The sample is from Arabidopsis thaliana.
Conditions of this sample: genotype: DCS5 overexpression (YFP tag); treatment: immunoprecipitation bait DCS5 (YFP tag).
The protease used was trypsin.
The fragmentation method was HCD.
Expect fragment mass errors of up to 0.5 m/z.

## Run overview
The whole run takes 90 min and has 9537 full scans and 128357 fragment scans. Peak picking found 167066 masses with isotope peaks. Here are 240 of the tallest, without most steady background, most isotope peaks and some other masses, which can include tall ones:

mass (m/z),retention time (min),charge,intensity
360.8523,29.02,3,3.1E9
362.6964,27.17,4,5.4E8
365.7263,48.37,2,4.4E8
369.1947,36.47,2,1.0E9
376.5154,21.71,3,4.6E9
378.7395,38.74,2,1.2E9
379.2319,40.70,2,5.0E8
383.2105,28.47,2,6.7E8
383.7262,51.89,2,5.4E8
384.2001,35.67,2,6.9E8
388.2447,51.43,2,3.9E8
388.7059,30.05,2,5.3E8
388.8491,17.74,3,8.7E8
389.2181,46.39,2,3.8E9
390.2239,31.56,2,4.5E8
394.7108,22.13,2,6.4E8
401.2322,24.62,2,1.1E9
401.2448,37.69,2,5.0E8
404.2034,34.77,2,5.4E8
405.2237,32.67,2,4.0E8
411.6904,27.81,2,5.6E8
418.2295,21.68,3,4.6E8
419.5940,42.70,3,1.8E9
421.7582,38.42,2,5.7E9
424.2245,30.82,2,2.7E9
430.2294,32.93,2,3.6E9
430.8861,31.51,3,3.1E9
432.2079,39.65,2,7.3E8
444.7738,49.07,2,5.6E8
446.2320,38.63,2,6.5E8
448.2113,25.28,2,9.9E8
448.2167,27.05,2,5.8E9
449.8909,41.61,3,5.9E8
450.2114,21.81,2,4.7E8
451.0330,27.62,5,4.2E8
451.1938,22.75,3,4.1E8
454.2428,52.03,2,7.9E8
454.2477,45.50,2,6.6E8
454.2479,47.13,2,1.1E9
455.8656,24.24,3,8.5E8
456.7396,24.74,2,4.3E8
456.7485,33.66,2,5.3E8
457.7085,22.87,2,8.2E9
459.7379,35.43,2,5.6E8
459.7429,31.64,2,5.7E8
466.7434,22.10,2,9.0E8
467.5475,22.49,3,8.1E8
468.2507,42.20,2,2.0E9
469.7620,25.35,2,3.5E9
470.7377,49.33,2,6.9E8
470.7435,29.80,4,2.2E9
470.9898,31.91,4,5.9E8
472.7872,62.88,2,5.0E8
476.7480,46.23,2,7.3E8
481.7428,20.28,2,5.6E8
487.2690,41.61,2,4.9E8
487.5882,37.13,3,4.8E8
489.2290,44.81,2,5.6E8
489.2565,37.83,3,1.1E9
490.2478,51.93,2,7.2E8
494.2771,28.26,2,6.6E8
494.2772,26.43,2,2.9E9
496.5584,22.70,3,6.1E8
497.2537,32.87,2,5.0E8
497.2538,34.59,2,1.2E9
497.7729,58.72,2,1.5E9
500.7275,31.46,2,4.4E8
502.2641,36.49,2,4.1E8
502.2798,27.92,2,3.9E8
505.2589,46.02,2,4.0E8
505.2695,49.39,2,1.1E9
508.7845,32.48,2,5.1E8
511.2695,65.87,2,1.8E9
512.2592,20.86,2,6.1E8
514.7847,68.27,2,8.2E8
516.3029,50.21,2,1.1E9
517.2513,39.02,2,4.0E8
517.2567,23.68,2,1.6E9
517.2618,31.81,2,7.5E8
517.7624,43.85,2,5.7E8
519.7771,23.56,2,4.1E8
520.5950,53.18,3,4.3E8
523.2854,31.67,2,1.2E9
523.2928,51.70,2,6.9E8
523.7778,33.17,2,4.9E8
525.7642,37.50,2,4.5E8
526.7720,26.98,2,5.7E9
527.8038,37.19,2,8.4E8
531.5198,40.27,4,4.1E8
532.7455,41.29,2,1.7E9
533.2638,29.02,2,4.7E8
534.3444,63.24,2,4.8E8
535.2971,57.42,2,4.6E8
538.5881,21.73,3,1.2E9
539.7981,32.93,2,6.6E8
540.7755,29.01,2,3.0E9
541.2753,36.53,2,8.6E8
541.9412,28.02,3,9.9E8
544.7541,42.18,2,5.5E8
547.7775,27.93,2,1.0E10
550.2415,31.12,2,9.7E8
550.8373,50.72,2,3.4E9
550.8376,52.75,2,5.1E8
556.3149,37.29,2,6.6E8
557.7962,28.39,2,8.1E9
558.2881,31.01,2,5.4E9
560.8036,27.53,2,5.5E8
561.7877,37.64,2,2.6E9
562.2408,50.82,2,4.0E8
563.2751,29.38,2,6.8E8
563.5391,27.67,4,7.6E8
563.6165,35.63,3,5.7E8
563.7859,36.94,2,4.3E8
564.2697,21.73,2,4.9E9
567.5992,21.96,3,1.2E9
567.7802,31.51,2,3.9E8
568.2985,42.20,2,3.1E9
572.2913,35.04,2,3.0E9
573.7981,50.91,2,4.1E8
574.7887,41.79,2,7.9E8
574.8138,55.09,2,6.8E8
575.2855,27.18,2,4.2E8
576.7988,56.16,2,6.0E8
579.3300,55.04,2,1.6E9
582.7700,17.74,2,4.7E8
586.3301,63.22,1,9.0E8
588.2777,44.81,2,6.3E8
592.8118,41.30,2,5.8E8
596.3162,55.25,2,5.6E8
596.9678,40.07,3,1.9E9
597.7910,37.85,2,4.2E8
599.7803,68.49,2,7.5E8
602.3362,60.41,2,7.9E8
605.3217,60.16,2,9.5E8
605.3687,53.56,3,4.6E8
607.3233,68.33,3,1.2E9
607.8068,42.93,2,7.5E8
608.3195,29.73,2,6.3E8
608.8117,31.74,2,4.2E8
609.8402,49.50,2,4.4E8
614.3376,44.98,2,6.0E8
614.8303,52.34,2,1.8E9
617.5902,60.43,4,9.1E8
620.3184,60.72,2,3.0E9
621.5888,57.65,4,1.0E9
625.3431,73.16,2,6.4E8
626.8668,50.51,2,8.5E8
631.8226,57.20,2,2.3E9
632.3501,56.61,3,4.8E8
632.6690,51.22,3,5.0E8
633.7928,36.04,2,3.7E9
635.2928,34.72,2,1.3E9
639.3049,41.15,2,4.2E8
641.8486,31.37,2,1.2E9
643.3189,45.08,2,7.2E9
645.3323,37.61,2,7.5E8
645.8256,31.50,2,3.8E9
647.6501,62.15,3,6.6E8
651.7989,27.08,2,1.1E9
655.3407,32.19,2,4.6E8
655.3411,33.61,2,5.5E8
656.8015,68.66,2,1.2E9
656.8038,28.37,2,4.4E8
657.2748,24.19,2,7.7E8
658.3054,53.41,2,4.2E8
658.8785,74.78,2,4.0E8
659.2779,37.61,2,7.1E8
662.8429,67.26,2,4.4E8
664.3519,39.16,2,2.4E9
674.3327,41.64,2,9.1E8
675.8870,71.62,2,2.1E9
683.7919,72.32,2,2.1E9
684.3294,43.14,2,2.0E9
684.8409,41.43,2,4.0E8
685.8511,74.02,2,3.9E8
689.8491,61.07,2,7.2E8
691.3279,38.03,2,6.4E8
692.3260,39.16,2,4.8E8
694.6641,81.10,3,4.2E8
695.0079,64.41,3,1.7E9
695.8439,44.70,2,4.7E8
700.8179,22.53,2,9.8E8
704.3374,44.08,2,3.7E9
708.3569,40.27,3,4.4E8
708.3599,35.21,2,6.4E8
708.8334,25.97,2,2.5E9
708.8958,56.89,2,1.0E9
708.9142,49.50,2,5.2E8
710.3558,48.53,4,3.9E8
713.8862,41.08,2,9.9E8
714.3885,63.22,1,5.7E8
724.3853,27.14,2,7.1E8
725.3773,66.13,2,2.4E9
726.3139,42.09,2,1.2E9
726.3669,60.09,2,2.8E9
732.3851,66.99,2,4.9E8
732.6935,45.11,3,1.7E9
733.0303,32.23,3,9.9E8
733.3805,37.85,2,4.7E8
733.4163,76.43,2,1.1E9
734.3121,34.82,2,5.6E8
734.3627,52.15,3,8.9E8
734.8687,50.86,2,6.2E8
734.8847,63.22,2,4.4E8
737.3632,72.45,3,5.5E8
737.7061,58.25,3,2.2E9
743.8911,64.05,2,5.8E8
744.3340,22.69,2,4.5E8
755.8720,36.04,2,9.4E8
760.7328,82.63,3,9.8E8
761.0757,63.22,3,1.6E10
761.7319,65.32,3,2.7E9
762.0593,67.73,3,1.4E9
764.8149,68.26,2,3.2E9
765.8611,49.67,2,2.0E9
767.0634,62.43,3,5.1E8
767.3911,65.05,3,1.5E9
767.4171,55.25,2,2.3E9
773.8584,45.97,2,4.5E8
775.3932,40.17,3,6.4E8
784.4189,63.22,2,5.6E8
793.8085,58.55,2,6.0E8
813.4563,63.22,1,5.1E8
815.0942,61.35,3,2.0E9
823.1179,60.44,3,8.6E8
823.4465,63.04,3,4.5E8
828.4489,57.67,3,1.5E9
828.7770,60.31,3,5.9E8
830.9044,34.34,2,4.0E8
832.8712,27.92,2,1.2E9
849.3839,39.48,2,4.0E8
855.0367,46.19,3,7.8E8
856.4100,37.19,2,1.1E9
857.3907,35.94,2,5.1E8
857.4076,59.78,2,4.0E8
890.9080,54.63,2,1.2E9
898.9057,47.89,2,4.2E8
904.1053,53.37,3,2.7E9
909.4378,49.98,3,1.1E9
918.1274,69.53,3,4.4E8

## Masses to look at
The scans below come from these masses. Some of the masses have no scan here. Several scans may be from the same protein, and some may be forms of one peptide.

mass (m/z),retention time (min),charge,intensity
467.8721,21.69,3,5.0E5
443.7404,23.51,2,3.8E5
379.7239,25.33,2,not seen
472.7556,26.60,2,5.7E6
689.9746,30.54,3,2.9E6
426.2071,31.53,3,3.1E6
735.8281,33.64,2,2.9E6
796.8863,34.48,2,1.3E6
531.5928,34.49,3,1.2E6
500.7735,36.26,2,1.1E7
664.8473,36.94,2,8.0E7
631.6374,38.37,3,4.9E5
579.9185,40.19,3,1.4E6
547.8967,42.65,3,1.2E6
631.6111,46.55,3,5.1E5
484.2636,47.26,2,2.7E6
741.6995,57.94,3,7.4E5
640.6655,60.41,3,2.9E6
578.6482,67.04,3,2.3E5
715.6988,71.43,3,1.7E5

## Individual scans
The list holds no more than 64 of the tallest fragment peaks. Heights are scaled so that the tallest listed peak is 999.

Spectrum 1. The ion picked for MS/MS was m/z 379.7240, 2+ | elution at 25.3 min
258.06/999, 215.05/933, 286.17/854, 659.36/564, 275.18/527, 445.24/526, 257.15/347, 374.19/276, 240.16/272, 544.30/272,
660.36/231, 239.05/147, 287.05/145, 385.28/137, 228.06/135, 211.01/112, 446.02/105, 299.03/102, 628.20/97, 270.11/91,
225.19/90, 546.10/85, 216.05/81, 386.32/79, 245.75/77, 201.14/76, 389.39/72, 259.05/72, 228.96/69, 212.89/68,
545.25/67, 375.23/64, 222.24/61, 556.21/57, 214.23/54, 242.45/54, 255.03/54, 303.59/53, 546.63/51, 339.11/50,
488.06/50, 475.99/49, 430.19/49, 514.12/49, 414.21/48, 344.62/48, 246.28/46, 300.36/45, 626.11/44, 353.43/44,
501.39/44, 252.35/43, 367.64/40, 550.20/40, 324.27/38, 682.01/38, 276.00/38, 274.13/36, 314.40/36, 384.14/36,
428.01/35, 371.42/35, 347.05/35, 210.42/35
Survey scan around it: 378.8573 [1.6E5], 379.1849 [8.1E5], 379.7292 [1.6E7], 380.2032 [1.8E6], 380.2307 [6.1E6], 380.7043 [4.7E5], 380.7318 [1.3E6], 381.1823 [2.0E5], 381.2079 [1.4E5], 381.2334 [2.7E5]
Candidates, best first:
1. VDVAVQK	98%
Source protein: NADPH--cytochrome P450 reductase 1 (ATR1, Q9SB48)
Marked peaks: y2 at 275.18, y3 at 374.19, y4 at 445.24, y5 at 544.30, y6 at 659.36, b2 at 215.05, b4 at 385.28, y2-H2O at 257.15, y2-NH3 at 258.06, a3 at 286.17, y3 iso1 at 375.23, y5 iso1 at 545.25, y6 iso1 at 660.36

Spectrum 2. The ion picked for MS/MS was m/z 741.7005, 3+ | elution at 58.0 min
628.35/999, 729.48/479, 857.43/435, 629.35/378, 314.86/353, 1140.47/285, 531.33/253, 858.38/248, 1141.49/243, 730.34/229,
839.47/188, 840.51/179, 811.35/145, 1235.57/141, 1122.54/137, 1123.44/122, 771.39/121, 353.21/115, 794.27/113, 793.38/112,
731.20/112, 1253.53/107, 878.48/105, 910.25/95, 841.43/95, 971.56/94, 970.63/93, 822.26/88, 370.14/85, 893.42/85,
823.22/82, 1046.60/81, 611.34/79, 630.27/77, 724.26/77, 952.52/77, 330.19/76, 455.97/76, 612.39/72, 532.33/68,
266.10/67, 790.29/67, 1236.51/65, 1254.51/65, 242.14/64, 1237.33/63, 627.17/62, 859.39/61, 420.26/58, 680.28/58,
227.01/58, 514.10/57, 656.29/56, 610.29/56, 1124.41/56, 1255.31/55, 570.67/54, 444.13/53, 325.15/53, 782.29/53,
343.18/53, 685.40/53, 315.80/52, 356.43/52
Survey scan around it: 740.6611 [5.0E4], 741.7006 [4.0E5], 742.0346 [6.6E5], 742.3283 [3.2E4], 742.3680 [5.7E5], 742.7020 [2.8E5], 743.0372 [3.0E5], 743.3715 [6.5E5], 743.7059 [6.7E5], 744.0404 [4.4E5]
Candidates, best first:
1. QPGSPETNVDDLLQTPPATSR	99%
Source protein: Protein kinase domain-containing protein (At5g14720, A0A384KAM9)
Marked peaks: y5 at 531.33, y6 at 628.35, y6^2 at 314.86, y7 at 729.48, y8 at 857.43, y9 at 970.63, b4 at 370.14, b8 at 811.35, b11 at 1140.47, b11^2 at 570.67, b12 at 1253.53, y6-H2O at 610.29, y6-NH3 at 611.34, y8-H2O at 839.47, y9-H2O at 952.52, b4-NH3 at 353.21, b7-NH3 at 680.28, b8-H2O at 793.38, b8-NH3 at 794.27, b9-NH3 at 893.42, b11-H2O at 1122.54, b12-H2O at 1235.57, y5 iso1 at 532.33, y6 iso1 at 629.35, y7 iso1 at 730.34, y8 iso1 at 858.38, b11-H2O iso1 at 1123.44, b11 iso1 at 1141.49, b12 iso1 at 1254.51

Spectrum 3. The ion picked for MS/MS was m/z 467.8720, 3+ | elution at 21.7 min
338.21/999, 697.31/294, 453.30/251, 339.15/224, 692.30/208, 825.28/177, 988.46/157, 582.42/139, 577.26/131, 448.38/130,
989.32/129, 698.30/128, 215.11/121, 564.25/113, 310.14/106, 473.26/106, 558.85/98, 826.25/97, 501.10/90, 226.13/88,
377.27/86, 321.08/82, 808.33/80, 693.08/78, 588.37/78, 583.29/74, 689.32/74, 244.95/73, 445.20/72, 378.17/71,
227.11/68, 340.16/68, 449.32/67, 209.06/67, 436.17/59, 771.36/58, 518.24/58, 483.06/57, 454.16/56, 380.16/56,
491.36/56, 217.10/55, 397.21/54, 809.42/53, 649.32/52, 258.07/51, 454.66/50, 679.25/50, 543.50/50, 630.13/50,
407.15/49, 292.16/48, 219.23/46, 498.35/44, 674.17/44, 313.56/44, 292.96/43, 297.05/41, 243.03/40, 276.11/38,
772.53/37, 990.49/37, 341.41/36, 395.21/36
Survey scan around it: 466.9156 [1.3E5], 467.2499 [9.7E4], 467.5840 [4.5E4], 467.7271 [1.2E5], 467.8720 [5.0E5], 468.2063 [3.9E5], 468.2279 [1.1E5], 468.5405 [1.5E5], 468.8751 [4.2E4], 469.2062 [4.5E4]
Candidates, best first:
1. NGNKYQDEDYR	99%
Source protein: Peroxisomal membrane protein 11D (PEX11D, O80845)
Marked peaks: y2 at 338.21, y3 at 453.30, y4 at 582.42, y5 at 697.31, y6 at 825.28, y7 at 988.46, y8^2 at 558.85, b5 at 577.26, y3-NH3 at 436.17, y4-H2O at 564.25, y5-H2O at 679.25, b4-NH3 at 397.21, a3 at 258.07, y3 iso1 at 454.16, y5 iso1 at 698.30, y6 iso1 at 826.25

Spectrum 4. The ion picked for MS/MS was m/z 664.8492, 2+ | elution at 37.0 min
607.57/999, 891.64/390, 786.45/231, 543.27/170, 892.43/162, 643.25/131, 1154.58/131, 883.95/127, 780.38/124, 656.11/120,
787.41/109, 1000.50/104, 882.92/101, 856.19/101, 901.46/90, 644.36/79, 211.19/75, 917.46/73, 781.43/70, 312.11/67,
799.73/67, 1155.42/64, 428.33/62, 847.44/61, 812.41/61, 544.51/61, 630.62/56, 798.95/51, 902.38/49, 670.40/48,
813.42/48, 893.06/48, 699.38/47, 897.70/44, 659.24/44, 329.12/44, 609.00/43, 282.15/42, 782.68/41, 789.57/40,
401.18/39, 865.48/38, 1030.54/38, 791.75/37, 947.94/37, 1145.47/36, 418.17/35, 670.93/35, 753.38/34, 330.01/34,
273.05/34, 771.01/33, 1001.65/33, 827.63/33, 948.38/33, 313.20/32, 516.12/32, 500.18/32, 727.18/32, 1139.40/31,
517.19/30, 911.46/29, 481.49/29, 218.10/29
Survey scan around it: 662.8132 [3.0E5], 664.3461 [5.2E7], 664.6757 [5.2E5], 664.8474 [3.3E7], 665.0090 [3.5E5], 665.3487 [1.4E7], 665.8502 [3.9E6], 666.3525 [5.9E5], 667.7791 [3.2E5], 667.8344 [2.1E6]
Candidates, best first:
1. DGRVDGVIVGADR	99%
Source protein: Methylthioribose-1-phosphate isomerase (At2g05830, Q9ZUG4)
Marked peaks: y4 at 418.17, y8 at 786.45, y9 at 901.46, y10 at 1000.50, y12^2 at 607.57, b3 at 329.12, b4 at 428.33, b5 at 543.27, b7 at 699.38, b8 at 812.41, b9 at 911.46, b12 at 1154.58, y2-NH3 at 273.05, y4-NH3 at 401.18, b3-NH3 at 312.11, parent-H2O^2 at 656.11, y8 iso1 at 787.41, y9 iso1 at 902.38, y10 iso1 at 1001.65, b12 iso1 at 1155.42

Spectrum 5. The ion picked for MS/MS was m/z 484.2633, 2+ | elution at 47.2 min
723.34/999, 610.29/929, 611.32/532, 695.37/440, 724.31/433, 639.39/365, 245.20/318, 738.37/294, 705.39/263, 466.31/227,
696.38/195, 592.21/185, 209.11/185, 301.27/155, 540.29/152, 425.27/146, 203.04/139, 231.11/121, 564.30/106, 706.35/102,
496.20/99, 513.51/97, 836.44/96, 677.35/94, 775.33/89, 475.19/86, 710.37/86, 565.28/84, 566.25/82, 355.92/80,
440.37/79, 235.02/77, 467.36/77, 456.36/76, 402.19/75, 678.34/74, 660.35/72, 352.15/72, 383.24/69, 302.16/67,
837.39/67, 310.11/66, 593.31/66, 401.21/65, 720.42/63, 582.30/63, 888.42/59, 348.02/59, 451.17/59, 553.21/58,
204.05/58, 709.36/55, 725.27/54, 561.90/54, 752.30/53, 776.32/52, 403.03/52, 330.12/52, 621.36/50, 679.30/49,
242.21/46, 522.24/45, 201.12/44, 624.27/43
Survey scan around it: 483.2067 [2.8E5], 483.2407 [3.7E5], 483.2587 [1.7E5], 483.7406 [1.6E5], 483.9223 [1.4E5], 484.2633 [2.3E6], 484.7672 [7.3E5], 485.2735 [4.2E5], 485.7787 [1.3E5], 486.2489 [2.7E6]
Candidates, best first:
1. AHTDAGGIIL	70%
2. AHTDAGGLIL	30%
The I/L forms fit the peaks equally well.
Source protein: 1-aminocyclopropane-1-carboxylate oxidase 2 (ACO2, Q41931) (or a close relative)
Marked peaks under the best match: y2 at 245.20, b2 at 209.11, b3 at 310.11, b4 at 425.27, b5 at 496.20, b6 at 553.21, b7 at 610.29, b8 at 723.34, b9 at 836.44, b7-H2O at 592.21, b8-H2O at 705.39, a7 at 582.30, parent-H2O^2 at 475.19, b7-H2O iso1 at 593.31, b8-H2O iso1 at 706.35, b8 iso1 at 724.31

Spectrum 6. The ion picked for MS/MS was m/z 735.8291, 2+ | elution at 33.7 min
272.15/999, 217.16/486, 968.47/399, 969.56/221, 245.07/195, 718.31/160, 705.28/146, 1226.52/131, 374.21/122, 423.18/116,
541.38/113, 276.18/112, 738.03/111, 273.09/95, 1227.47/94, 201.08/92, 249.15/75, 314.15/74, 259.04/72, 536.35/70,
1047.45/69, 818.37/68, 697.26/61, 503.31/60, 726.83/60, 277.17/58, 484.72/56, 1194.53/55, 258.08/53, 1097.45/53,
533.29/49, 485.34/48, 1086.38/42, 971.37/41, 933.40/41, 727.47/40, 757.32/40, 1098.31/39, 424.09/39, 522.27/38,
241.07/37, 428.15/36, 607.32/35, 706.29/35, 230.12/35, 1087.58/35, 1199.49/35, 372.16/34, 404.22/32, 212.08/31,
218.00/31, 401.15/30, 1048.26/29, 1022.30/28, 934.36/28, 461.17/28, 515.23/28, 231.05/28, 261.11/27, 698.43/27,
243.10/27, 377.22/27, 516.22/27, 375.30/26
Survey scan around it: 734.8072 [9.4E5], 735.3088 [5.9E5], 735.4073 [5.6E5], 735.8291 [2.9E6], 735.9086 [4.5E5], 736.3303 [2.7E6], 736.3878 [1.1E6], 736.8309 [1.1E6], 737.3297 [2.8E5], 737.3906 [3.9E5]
Candidates, best first:
1. MIEEPNSEGPDPR	99%
Source protein: Probable zinc metalloprotease EGY1, chloroplastic (EGY1, Q949Y5)
Marked peaks: y2 at 272.15, y5 at 541.38, y7 at 757.32, y9 at 968.47, y9^2 at 484.72, y10 at 1097.45, y11 at 1226.52, b2 at 245.07, b3 at 374.21, b4 at 503.31, b11 at 1199.49, b6-NH3 at 697.26, a2 at 217.16, parent-H2O^2 at 726.83, b3 iso1 at 375.30, b6-NH3 iso1 at 698.43, y9 iso1 at 969.56, y10 iso1 at 1098.31, y11 iso1 at 1227.47

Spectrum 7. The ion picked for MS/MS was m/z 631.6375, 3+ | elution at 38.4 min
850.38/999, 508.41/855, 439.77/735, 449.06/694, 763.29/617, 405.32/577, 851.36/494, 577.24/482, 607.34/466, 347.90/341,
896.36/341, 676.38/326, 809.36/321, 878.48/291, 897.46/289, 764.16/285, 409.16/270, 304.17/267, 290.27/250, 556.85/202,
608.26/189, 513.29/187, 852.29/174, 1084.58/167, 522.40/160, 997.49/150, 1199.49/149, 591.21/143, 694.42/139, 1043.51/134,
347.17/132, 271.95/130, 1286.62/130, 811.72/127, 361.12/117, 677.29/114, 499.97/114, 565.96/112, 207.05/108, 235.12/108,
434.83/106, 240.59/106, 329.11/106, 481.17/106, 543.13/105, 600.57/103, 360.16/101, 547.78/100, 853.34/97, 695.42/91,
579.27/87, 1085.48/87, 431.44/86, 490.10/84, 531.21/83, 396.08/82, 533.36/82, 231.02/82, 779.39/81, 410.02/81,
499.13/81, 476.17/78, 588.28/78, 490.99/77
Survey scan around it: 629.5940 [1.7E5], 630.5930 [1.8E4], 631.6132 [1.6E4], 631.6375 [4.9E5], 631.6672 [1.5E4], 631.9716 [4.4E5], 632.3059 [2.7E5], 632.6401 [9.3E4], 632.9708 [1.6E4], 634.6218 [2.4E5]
Candidates, best first:
1. DRHVVSDSFSSVTEEAK	99%
Source protein: hypothetical protein (AT9943_LOCUS3133, A0A7G2E0N8)
Marked peaks: y3 at 347.17, y4 at 476.17, y5 at 577.24, y6 at 676.38, y7 at 763.29, y8 at 850.38, y9 at 997.49, y9^2 at 499.13, y10 at 1084.58, y11 at 1199.49, y12 at 1286.62, b3 at 409.16, b4 at 508.41, b5 at 607.34, b5^2 at 304.17, b6 at 694.42, b6^2 at 347.90, b7 at 809.36, b7^2 at 405.32, b8 at 896.36, b8^2 at 449.06, b9 at 1043.51, b9^2 at 522.40, b10^2 at 565.96, y3-H2O at 329.11, b9-H2O^2 at 513.29, b10-H2O^2 at 556.85, a5 at 579.27, b12^3 or b8-H2O^2 at 439.77, b3 iso1 at 410.02, b5 iso1 at 608.26, y7 iso1 at 764.16, y8 iso1 at 851.36, y10 iso1 at 1085.48

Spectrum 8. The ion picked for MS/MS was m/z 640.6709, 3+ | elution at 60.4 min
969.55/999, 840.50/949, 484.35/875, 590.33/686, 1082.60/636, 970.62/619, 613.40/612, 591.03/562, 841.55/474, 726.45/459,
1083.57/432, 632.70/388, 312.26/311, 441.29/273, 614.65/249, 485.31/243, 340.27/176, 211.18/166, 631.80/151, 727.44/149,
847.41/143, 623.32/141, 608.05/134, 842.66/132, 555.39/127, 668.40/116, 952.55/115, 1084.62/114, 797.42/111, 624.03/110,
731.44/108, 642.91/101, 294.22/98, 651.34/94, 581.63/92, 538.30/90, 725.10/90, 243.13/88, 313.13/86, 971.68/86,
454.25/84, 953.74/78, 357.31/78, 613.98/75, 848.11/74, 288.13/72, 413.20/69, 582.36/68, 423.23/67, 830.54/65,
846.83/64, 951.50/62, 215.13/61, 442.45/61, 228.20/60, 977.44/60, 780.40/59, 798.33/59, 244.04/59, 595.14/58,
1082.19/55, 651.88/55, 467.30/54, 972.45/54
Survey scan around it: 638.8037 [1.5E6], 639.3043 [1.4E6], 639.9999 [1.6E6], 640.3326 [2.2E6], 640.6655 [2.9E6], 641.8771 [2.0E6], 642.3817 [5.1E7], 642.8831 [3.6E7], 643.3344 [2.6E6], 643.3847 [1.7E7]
Candidates, best first:
1. VKDEFGDGELVDKILDK	25%
2. KTEIFGFEIPTEIEGIP	15%
Another sequence also explains some of the peaks.
Source protein: 6-phosphogluconate dehydrogenase, decarboxylating 1, chloroplastic (PGD1, Q9SH69), if the peptide is right
Marked peaks under the best match: y6 at 731.44, y7 at 830.54, y11^2 at 623.32, y12^2 at 651.34, y13^2 at 725.10, y15^2 at 847.41, b2 at 228.20, b9 at 977.44, y11-H2O^2 at 613.98, y14-H2O^2 at 780.40, b2-NH3 at 211.18, b4-H2O at 454.25

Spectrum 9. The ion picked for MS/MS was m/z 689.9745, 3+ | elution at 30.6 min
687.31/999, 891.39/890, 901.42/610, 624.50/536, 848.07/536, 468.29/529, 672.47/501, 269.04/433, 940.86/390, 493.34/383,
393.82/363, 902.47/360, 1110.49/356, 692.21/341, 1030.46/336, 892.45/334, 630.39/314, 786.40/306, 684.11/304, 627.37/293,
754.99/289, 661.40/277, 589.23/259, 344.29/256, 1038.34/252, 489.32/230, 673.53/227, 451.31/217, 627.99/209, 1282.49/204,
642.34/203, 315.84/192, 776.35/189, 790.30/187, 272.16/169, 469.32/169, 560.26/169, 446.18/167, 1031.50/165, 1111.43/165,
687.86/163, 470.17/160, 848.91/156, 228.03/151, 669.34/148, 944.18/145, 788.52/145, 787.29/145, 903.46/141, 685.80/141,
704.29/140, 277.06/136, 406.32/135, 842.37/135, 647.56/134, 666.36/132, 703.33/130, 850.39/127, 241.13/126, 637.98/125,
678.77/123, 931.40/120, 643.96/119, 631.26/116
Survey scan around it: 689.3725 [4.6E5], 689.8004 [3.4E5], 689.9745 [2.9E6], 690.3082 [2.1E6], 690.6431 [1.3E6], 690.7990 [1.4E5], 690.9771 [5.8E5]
Candidates, best first:
1. STGKDATDDFEDVGHSSTAK	99%
Source protein: Cytochrome B5 isoform D (CYTB5-D, Q9ZWT2)
Marked peaks: y4 at 406.32, y5 at 493.34, y6 at 630.39, y6^2 at 315.84, y7 at 687.31, y8 at 786.40, y9 at 901.42, y9^2 at 451.31, y10 at 1030.46, y11^2 at 589.23, y13^2 at 704.29, y14^2 at 754.99, y15^2 at 790.30, y16^2 at 848.07, y18^2 at 940.86, y18^3 at 627.37, b5 at 489.32, b6 at 560.26, b7 at 661.40, b8 at 776.35, b9 at 891.39, b9^2 at 446.18, b10 at 1038.34, b12 at 1282.49, b15^2 at 788.52, y7-H2O at 669.34, y18-H2O^2 at 931.40, b3-H2O at 228.03, y7^2 or y10^3 at 344.29, parent-H2O^3 at 684.11, y6 iso1 at 631.26, y8 iso1 at 787.29, b9 iso1 at 892.45, y9 iso1 at 902.47, y10 iso1 at 1031.50

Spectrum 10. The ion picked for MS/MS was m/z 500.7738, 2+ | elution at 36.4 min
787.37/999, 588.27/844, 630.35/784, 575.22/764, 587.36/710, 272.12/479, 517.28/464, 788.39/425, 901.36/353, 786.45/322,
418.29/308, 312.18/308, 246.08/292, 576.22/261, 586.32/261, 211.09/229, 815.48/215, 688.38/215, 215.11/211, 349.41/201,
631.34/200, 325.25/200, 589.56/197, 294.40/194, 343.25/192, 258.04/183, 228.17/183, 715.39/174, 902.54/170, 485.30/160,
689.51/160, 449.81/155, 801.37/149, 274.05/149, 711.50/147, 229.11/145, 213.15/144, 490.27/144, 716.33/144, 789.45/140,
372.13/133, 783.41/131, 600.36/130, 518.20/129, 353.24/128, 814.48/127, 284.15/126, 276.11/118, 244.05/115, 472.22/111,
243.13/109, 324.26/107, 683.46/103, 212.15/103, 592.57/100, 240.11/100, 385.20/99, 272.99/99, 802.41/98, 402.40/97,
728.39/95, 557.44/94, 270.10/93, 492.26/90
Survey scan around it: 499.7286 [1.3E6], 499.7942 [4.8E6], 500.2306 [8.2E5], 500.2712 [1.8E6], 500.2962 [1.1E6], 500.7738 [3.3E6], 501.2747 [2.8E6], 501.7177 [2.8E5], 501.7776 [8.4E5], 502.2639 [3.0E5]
Relative to scan 4, the neutral mass is about 328.15 Da lighter. Recurring here: that scan's y4, y8 and y9. Moved by the same mass: that scan's b5 to 215.11 (b2 here).
Candidates, best first:
1. VDGVIVGADR	99%
Source protein: Methylthioribose-1-phosphate isomerase (At2g05830, Q9ZUG4)
Marked peaks: y4 at 418.29, y5 at 517.28, y6 at 630.35, y8 at 786.45, y9 at 901.36, b2 at 215.11, b3 at 272.12, b8 at 711.50, b4-H2O at 353.24, a3 at 244.05, a4 at 343.25, y5 iso1 at 518.20, y6 iso1 at 631.34, y9 iso1 at 902.54

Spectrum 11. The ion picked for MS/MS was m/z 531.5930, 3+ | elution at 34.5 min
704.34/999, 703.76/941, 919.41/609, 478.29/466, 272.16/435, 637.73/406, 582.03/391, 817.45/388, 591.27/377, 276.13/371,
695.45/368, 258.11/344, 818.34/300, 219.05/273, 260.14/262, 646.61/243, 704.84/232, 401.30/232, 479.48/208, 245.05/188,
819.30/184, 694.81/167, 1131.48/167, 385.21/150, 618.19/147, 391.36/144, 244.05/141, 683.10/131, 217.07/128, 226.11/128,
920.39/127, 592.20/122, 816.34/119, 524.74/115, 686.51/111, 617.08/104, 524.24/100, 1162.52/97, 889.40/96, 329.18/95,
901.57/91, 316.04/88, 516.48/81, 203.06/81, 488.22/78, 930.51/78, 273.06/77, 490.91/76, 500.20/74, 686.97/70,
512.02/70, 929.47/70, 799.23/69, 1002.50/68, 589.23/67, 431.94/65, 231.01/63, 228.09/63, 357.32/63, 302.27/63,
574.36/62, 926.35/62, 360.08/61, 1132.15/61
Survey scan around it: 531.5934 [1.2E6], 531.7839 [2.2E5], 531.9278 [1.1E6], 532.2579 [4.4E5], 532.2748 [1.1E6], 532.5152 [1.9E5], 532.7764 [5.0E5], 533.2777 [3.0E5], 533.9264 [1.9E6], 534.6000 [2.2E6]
Candidates, best first:
1. SVDEDKTNLLSDEK	99%
Source protein: NAD(P)H-quinone oxidoreductase subunit T, chloroplastic (ndhT, Q9SMS0)
Marked peaks: y2 at 276.13, y4 at 478.29, y5 at 591.27, y6 at 704.34, y8 at 919.41, y9^2 at 524.74, y10 at 1162.52, y10^2 at 582.03, y11^2 at 646.61, y12^2 at 703.76, b3 at 302.27, b8 at 889.40, b9 at 1002.50, y2-H2O at 258.11, y12-H2O^2 at 694.81, y5 iso1 at 592.20, y8 iso1 at 920.39

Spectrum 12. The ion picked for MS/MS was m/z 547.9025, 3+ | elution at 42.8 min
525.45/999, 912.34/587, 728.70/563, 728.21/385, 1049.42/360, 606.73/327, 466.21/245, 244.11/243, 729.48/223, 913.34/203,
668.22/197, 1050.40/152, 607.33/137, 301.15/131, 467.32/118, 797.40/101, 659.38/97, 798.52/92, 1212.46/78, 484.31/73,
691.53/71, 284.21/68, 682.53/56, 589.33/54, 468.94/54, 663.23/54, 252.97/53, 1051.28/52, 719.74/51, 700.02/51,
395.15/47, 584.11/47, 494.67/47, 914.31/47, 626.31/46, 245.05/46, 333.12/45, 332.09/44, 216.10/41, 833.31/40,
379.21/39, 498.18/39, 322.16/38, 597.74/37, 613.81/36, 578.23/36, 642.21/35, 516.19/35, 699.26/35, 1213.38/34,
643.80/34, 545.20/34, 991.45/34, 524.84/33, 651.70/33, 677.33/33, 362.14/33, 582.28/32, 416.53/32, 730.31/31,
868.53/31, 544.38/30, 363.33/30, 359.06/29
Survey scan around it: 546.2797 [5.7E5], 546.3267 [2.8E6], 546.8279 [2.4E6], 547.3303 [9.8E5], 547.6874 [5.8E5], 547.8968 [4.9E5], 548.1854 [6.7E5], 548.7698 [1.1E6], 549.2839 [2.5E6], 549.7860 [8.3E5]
Candidates, best first:
1. SVGWYHDESDSGFR	99%
Source protein: Uncharacterized protein At5g18850 (At5g18850, Q0WRT5)
Marked peaks: y2 at 322.16, y3 at 379.21, y4 at 466.21, y6 at 668.22, y7 at 797.40, y8 at 912.34, y9 at 1049.42, y9^2 at 525.45, y10 at 1212.46, y10^2 at 606.73, y12^2 at 728.70, b3 at 244.11, y3-NH3 at 362.14, a3 at 216.10, y8 iso1 at 913.34, y9 iso1 at 1050.40, y10 iso1 at 1213.38

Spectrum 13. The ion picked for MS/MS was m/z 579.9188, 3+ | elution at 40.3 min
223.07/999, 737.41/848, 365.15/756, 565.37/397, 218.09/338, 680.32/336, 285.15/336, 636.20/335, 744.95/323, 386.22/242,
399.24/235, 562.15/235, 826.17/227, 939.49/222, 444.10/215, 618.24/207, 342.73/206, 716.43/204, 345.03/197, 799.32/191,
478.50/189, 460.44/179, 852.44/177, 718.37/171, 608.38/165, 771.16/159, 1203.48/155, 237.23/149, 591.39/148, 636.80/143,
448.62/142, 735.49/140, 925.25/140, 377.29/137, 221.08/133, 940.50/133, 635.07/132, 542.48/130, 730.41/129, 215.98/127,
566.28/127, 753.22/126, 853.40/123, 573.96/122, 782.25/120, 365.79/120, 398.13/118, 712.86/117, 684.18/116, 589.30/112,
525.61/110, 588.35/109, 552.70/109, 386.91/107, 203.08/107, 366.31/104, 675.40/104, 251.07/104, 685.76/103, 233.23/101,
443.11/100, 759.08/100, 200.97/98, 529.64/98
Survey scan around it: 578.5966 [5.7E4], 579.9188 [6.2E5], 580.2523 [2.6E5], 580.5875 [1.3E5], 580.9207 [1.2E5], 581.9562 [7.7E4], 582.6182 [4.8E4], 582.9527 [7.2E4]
Candidates, best first:
1. SYM[Oxidation]HTYSDGDSIFAK	99%
Source protein: Transmembrane 9 superfamily member 12 (TMN12, F4JRE0)
Marked peaks: y2 at 218.09, y3 at 365.15, y5 at 565.37, y6 at 680.32, y7 at 737.41, y8 at 852.44, y9 at 939.49, y11 at 1203.48, y14^2 at 826.17, b2 at 251.07, b3 at 398.13, b5 at 636.20, b6 at 799.32, b9^2 at 529.64, b5-H2O at 618.24, a2 at 223.07, parent-H2O^3 at 573.96, y5 iso1 at 566.28, y8 iso1 at 853.40, y9 iso1 at 940.50

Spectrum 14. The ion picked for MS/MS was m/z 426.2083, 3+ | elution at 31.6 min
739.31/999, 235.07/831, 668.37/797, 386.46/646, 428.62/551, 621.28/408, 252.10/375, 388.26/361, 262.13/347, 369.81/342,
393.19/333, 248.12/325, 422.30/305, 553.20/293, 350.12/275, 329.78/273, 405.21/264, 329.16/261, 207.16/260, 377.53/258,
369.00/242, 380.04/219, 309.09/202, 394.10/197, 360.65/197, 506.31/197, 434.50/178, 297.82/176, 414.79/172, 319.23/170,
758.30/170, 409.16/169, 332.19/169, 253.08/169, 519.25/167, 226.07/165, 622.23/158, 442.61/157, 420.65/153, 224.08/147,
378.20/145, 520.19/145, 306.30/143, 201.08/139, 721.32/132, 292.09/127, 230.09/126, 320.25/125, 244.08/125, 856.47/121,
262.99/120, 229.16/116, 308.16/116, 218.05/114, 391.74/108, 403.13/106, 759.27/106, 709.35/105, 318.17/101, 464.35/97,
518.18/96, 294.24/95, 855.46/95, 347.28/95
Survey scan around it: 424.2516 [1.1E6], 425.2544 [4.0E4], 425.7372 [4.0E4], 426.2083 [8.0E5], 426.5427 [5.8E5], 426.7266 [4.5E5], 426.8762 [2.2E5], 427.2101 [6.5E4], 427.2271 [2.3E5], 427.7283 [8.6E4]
Candidates, best first:
1. NHGLPHDLMDK	99%
Source protein: 1-aminocyclopropane-1-carboxylate oxidase 2 (ACO2, Q41931)
Marked peaks: y2 at 262.13, y3 at 393.19, y4 at 506.31, y5 at 621.28, y6 at 758.30, y7 at 855.46, y7^2 at 428.62, y10^3 at 388.26, b2 at 252.10, b3 at 309.09, b4 at 422.30, b5 at 519.25, b7^2 at 386.46, y2-H2O at 244.08, b2-NH3 at 235.07, b3-NH3 at 292.09, b4-NH3 at 405.21, a2 at 224.08, y5 iso1 at 622.23, y6 iso1 at 759.27

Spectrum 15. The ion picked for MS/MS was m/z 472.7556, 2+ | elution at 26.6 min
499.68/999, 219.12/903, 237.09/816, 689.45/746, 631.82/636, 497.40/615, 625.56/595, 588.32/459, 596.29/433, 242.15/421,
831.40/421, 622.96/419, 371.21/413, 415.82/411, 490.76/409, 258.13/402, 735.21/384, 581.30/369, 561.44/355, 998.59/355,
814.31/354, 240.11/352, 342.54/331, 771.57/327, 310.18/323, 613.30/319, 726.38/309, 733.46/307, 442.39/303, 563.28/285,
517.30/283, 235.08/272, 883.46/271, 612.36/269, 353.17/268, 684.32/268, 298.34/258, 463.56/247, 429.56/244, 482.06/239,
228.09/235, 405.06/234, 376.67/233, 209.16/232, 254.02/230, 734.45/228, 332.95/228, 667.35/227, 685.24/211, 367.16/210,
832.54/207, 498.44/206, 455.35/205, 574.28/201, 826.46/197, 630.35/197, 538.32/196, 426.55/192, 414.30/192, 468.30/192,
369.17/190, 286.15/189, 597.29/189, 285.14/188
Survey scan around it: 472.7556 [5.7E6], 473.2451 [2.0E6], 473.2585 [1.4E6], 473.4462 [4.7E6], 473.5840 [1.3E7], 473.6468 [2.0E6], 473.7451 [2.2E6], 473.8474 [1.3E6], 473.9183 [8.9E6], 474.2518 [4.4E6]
Candidates, best first:
1. IKEQLNAE	98%
Source protein: Protein BOLA4, chloroplastic/mitochondrial (BOLA4, Q9LF68)
Marked peaks: y2 at 219.12, y5 at 574.28, y7 at 831.40, b2 at 242.15, b3 at 371.21, b5 at 612.36, b6 at 726.38, b3-H2O at 353.17, y7 iso1 at 832.54

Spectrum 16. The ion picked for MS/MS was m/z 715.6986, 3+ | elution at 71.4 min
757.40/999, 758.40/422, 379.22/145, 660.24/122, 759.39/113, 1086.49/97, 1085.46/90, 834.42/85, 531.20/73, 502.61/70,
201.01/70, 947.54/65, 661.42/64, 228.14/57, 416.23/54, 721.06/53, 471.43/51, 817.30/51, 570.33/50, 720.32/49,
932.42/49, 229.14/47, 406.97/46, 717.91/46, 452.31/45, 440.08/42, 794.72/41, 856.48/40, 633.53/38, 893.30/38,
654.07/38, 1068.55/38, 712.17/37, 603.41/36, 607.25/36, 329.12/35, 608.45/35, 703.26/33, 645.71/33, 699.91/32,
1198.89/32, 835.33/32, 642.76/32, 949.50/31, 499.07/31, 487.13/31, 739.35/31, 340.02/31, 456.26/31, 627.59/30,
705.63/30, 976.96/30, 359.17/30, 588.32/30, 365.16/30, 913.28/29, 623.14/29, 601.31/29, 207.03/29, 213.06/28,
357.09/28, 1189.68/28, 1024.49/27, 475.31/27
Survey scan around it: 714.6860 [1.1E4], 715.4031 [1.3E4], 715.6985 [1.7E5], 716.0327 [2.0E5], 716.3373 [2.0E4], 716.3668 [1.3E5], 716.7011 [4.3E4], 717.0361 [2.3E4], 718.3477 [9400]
Candidates, best first:
1. SLYDQINLIDNVPEDQLR	99%
Source protein: NADH dehydrogenase [ubiquinone] 1 alpha subcomplex assembly factor 3 (AT9943_LOCUS9429, A0A5S9X6Y2)
Marked peaks: y3 at 416.23, y4 at 531.20, y5 at 660.24, y6 at 757.40, y6^2 at 379.22, y9 at 1085.46, b2 at 201.01, b5 at 607.25, b6 at 720.32, b7 at 834.42, b8 at 947.54, y6-H2O at 739.35, b6-NH3 at 703.26, b7-NH3 at 817.30, y5 iso1 at 661.42, y6 iso1 at 758.40, b7 iso1 at 835.33

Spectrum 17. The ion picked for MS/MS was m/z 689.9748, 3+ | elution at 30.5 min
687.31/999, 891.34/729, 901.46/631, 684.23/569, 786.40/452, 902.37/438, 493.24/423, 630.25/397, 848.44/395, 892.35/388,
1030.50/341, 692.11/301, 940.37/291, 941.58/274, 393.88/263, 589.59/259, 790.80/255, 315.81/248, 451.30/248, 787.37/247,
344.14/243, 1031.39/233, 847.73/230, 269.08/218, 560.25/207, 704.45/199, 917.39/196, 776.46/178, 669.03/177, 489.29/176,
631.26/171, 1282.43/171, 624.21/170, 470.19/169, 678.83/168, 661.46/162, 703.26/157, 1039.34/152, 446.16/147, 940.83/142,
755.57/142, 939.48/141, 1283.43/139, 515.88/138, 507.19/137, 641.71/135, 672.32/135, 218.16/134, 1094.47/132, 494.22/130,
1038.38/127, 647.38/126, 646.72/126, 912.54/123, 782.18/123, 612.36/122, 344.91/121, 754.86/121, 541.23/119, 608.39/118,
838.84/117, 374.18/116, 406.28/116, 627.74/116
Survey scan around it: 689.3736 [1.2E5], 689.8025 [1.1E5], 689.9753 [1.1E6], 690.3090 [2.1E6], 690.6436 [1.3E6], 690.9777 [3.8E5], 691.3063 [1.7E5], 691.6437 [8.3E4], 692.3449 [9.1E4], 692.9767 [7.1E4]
The same precursor as scan 9 and at about the same time. Recurring here: scan 9's y9^2, y10, y11^2, y13^2, y14^2, y15^2, y16^2 and y18^2.
Candidates, best first:
1. STGKDATDDFEDVGHSSTAK	99%
Source protein: Cytochrome B5 isoform D (CYTB5-D, Q9ZWT2)
Marked peaks: y2 at 218.16, y4 at 406.28, y5 at 493.24, y6 at 630.25, y6^2 at 315.81, y7 at 687.31, y8 at 786.40, y8^2 at 393.88, y9 at 901.46, y9^2 at 451.30, y10 at 1030.50, y10^2 at 515.88, y11^2 at 589.59, y12^2 at 646.72, y13^2 at 704.45, y13^3 at 470.19, y14^2 at 754.86, y15^2 at 790.80, y16^2 at 847.73, y18^2 at 940.37, b4 at 374.18, b5 at 489.29, b6 at 560.25, b8 at 776.46, b9 at 891.34, b9^2 at 446.16, b10 at 1038.38, b12 at 1282.43, b12^2 at 641.71, y16-H2O^2 at 838.84, y7^2 or y10^3 at 344.14, parent-H2O^3 at 684.23, y5 iso1 at 494.22, y6 iso1 at 631.26, y8 iso1 at 787.37, b9 iso1 at 892.35, y9 iso1 at 902.37, y10 iso1 at 1031.39, b12 iso1 at 1283.43

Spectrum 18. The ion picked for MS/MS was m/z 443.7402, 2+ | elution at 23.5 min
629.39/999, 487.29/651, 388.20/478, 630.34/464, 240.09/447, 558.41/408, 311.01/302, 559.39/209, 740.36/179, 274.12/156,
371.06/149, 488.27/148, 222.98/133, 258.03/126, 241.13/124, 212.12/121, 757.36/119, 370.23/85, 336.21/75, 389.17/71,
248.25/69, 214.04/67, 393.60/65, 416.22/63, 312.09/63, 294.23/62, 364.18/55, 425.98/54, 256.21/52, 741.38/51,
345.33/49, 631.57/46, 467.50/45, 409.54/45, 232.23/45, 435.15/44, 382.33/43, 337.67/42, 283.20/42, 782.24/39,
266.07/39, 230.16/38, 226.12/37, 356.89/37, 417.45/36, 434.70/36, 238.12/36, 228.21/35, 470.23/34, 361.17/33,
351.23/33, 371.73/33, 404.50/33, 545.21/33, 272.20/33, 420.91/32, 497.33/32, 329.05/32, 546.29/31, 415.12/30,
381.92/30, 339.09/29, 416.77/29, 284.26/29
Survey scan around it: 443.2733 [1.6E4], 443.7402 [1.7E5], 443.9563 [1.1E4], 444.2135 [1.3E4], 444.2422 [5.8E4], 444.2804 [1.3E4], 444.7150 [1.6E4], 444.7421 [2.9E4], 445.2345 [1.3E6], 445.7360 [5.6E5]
Candidates, best first:
1. EQAAVNVR	99%
Source protein: Uncharacterized protein (At1g06510, A0A654E7L6)
Marked peaks: y2 at 274.12, y3 at 388.20, y4 at 487.29, y5 at 558.41, y6 at 629.39, y7 at 757.36, b2 at 258.03, b3 at 329.05, y3-H2O at 370.23, y4-NH3 at 470.23, y7-NH3 at 740.36, b2-H2O at 240.09, b3-H2O at 311.01, a2 at 230.16, y3 iso1 at 389.17, y4 iso1 at 488.27, y6 iso1 at 630.34, y7-NH3 iso1 at 741.38

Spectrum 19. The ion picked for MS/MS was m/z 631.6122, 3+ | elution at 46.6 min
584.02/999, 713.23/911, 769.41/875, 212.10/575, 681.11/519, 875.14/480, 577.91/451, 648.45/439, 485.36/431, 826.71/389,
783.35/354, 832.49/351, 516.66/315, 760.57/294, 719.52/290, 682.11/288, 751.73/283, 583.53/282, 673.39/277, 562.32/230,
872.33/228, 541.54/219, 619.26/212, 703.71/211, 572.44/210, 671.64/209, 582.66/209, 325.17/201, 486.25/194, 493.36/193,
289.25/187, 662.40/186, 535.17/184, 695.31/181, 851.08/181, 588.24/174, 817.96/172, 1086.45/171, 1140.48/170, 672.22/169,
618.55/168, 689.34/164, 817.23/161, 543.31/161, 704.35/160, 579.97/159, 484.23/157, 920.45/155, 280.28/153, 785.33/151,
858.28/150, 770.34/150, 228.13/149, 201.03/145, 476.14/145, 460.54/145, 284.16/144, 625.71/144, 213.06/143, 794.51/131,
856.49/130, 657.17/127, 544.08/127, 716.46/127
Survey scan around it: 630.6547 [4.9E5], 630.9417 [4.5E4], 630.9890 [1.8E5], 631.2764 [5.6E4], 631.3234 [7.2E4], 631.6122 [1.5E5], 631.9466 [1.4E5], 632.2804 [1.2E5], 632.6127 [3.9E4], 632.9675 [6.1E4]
Candidates, best first:
1. GSPNIEMDEHTFM[Oxidation]VNR	99%
Source protein: Phosphoenolpyruvate carboxykinase (ATP) 1 (PCK1, Q9T074)
Marked peaks: y2 at 289.25, y4 at 535.17, y6 at 783.35, y7 at 920.45, y9^2 at 582.66, y10^2 at 648.45, y11^2 at 713.23, y12^2 at 769.41, y13^2 at 826.71, y14^2 at 875.14, y14^3 at 584.02, b15-H2O^2 at 851.08, parent-H2O^3 at 625.71

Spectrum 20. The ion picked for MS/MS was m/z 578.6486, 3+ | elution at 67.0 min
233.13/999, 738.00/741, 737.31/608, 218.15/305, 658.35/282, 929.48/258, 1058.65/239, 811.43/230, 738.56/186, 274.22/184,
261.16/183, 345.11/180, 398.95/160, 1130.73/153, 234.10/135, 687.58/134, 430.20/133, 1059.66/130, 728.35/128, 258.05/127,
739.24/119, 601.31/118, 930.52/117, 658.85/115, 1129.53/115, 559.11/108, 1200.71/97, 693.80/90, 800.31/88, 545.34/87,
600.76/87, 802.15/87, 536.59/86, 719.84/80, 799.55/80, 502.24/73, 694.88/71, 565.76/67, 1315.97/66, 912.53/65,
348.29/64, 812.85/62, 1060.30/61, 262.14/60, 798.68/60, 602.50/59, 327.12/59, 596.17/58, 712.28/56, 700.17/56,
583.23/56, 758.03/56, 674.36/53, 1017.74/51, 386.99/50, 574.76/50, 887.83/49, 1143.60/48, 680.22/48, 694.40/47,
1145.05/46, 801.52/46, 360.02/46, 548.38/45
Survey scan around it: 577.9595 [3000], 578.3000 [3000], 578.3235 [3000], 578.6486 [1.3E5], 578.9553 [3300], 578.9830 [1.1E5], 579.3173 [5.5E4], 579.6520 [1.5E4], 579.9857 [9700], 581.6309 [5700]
Candidates, best first:
1. LFSADAAEELKEVIAK	99%
Source protein: Aminopeptidase P2 (APP2, Q8RY11)
Marked peaks: y2 at 218.15, y4 at 430.20, y5 at 559.11, y6 at 687.58, y7 at 800.31, y8 at 929.48, y9 at 1058.65, y10 at 1129.53, y11 at 1200.71, y11^2 at 601.31, y12^2 at 658.85, y14^2 at 737.31, y15^2 at 811.43, b2 at 261.16, b3 at 348.29, y8-NH3 at 912.53, y14-H2O^2 at 728.35, y15-H2O^2 at 802.15, a2 at 233.13, y8 iso1 at 930.52, y9 iso1 at 1059.66

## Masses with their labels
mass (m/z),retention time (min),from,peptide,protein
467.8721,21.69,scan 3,NGNKYQDEDYR,PEX11D
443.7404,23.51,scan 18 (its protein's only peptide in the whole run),EQAAVNVR,Uncharacterized protein (A0A654E7L6) (rests on one peptide)
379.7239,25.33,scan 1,VDVAVQK,ATR1
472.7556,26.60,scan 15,IKEQLNAE,BOLA4
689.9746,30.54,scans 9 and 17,STGKDATDDFEDVGHSSTAK,CYTB5-D
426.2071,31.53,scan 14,NHGLPHDLMDK,ACO2
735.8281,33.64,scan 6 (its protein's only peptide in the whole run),MIEEPNSEGPDPR,EGY1 (rests on one peptide)
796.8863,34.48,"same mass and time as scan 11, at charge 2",SVDEDKTNLLSDEK,ndhT
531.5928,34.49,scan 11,SVDEDKTNLLSDEK,ndhT
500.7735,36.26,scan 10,VDGVIVGADR,At2g05830
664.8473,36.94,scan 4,DGRVDGVIVGADR,At2g05830
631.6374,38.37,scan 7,DRHVVSDSFSSVTEEAK,hypothetical protein (A0A7G2E0N8)
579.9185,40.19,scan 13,SYM[Oxidation]HTYSDGDSIFAK,TMN12
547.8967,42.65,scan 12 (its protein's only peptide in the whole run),SVGWYHDESDSGFR,Uncharacterized protein At5g18850 (Q0WRT5) (rests on one peptide)
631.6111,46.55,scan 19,GSPNIEMDEHTFM[Oxidation]VNR,PCK1
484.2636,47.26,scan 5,AHTDAGGIIL (I or L uncertain),ACO2 (or a close relative)
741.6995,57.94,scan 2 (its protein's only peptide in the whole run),QPGSPETNVDDLLQTPPATSR,Protein kinase domain-containing protein (A0A384KAM9) (rests on one peptide)
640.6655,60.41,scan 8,VKDEFGDGELVDKILDK (only a guess),"PGD1, if the peptide is right"
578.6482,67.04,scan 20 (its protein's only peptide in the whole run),LFSADAAEELKEVIAK,APP2 (rests on one peptide)
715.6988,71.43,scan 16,SLYDQINLIDNVPEDQLR,NADH dehydrogenase [ubiquinone] 1 alpha subcomplex assembly factor 3 (A0A5S9X6Y2)

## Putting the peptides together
- Scans 4 and 10: 2 peptides of Methylthioribose-1-phosphate isomerase (At2g05830, Q9ZUG4). These scans cover residues 242-254 of its 374 residues.
- Scans 5 and 14: 2 peptides of 1-aminocyclopropane-1-carboxylate oxidase 2 (ACO2, Q41931). These scans cover residues 41-51 and 179-188 of its 320 residues. 1 of the peptides could also come from a close relative.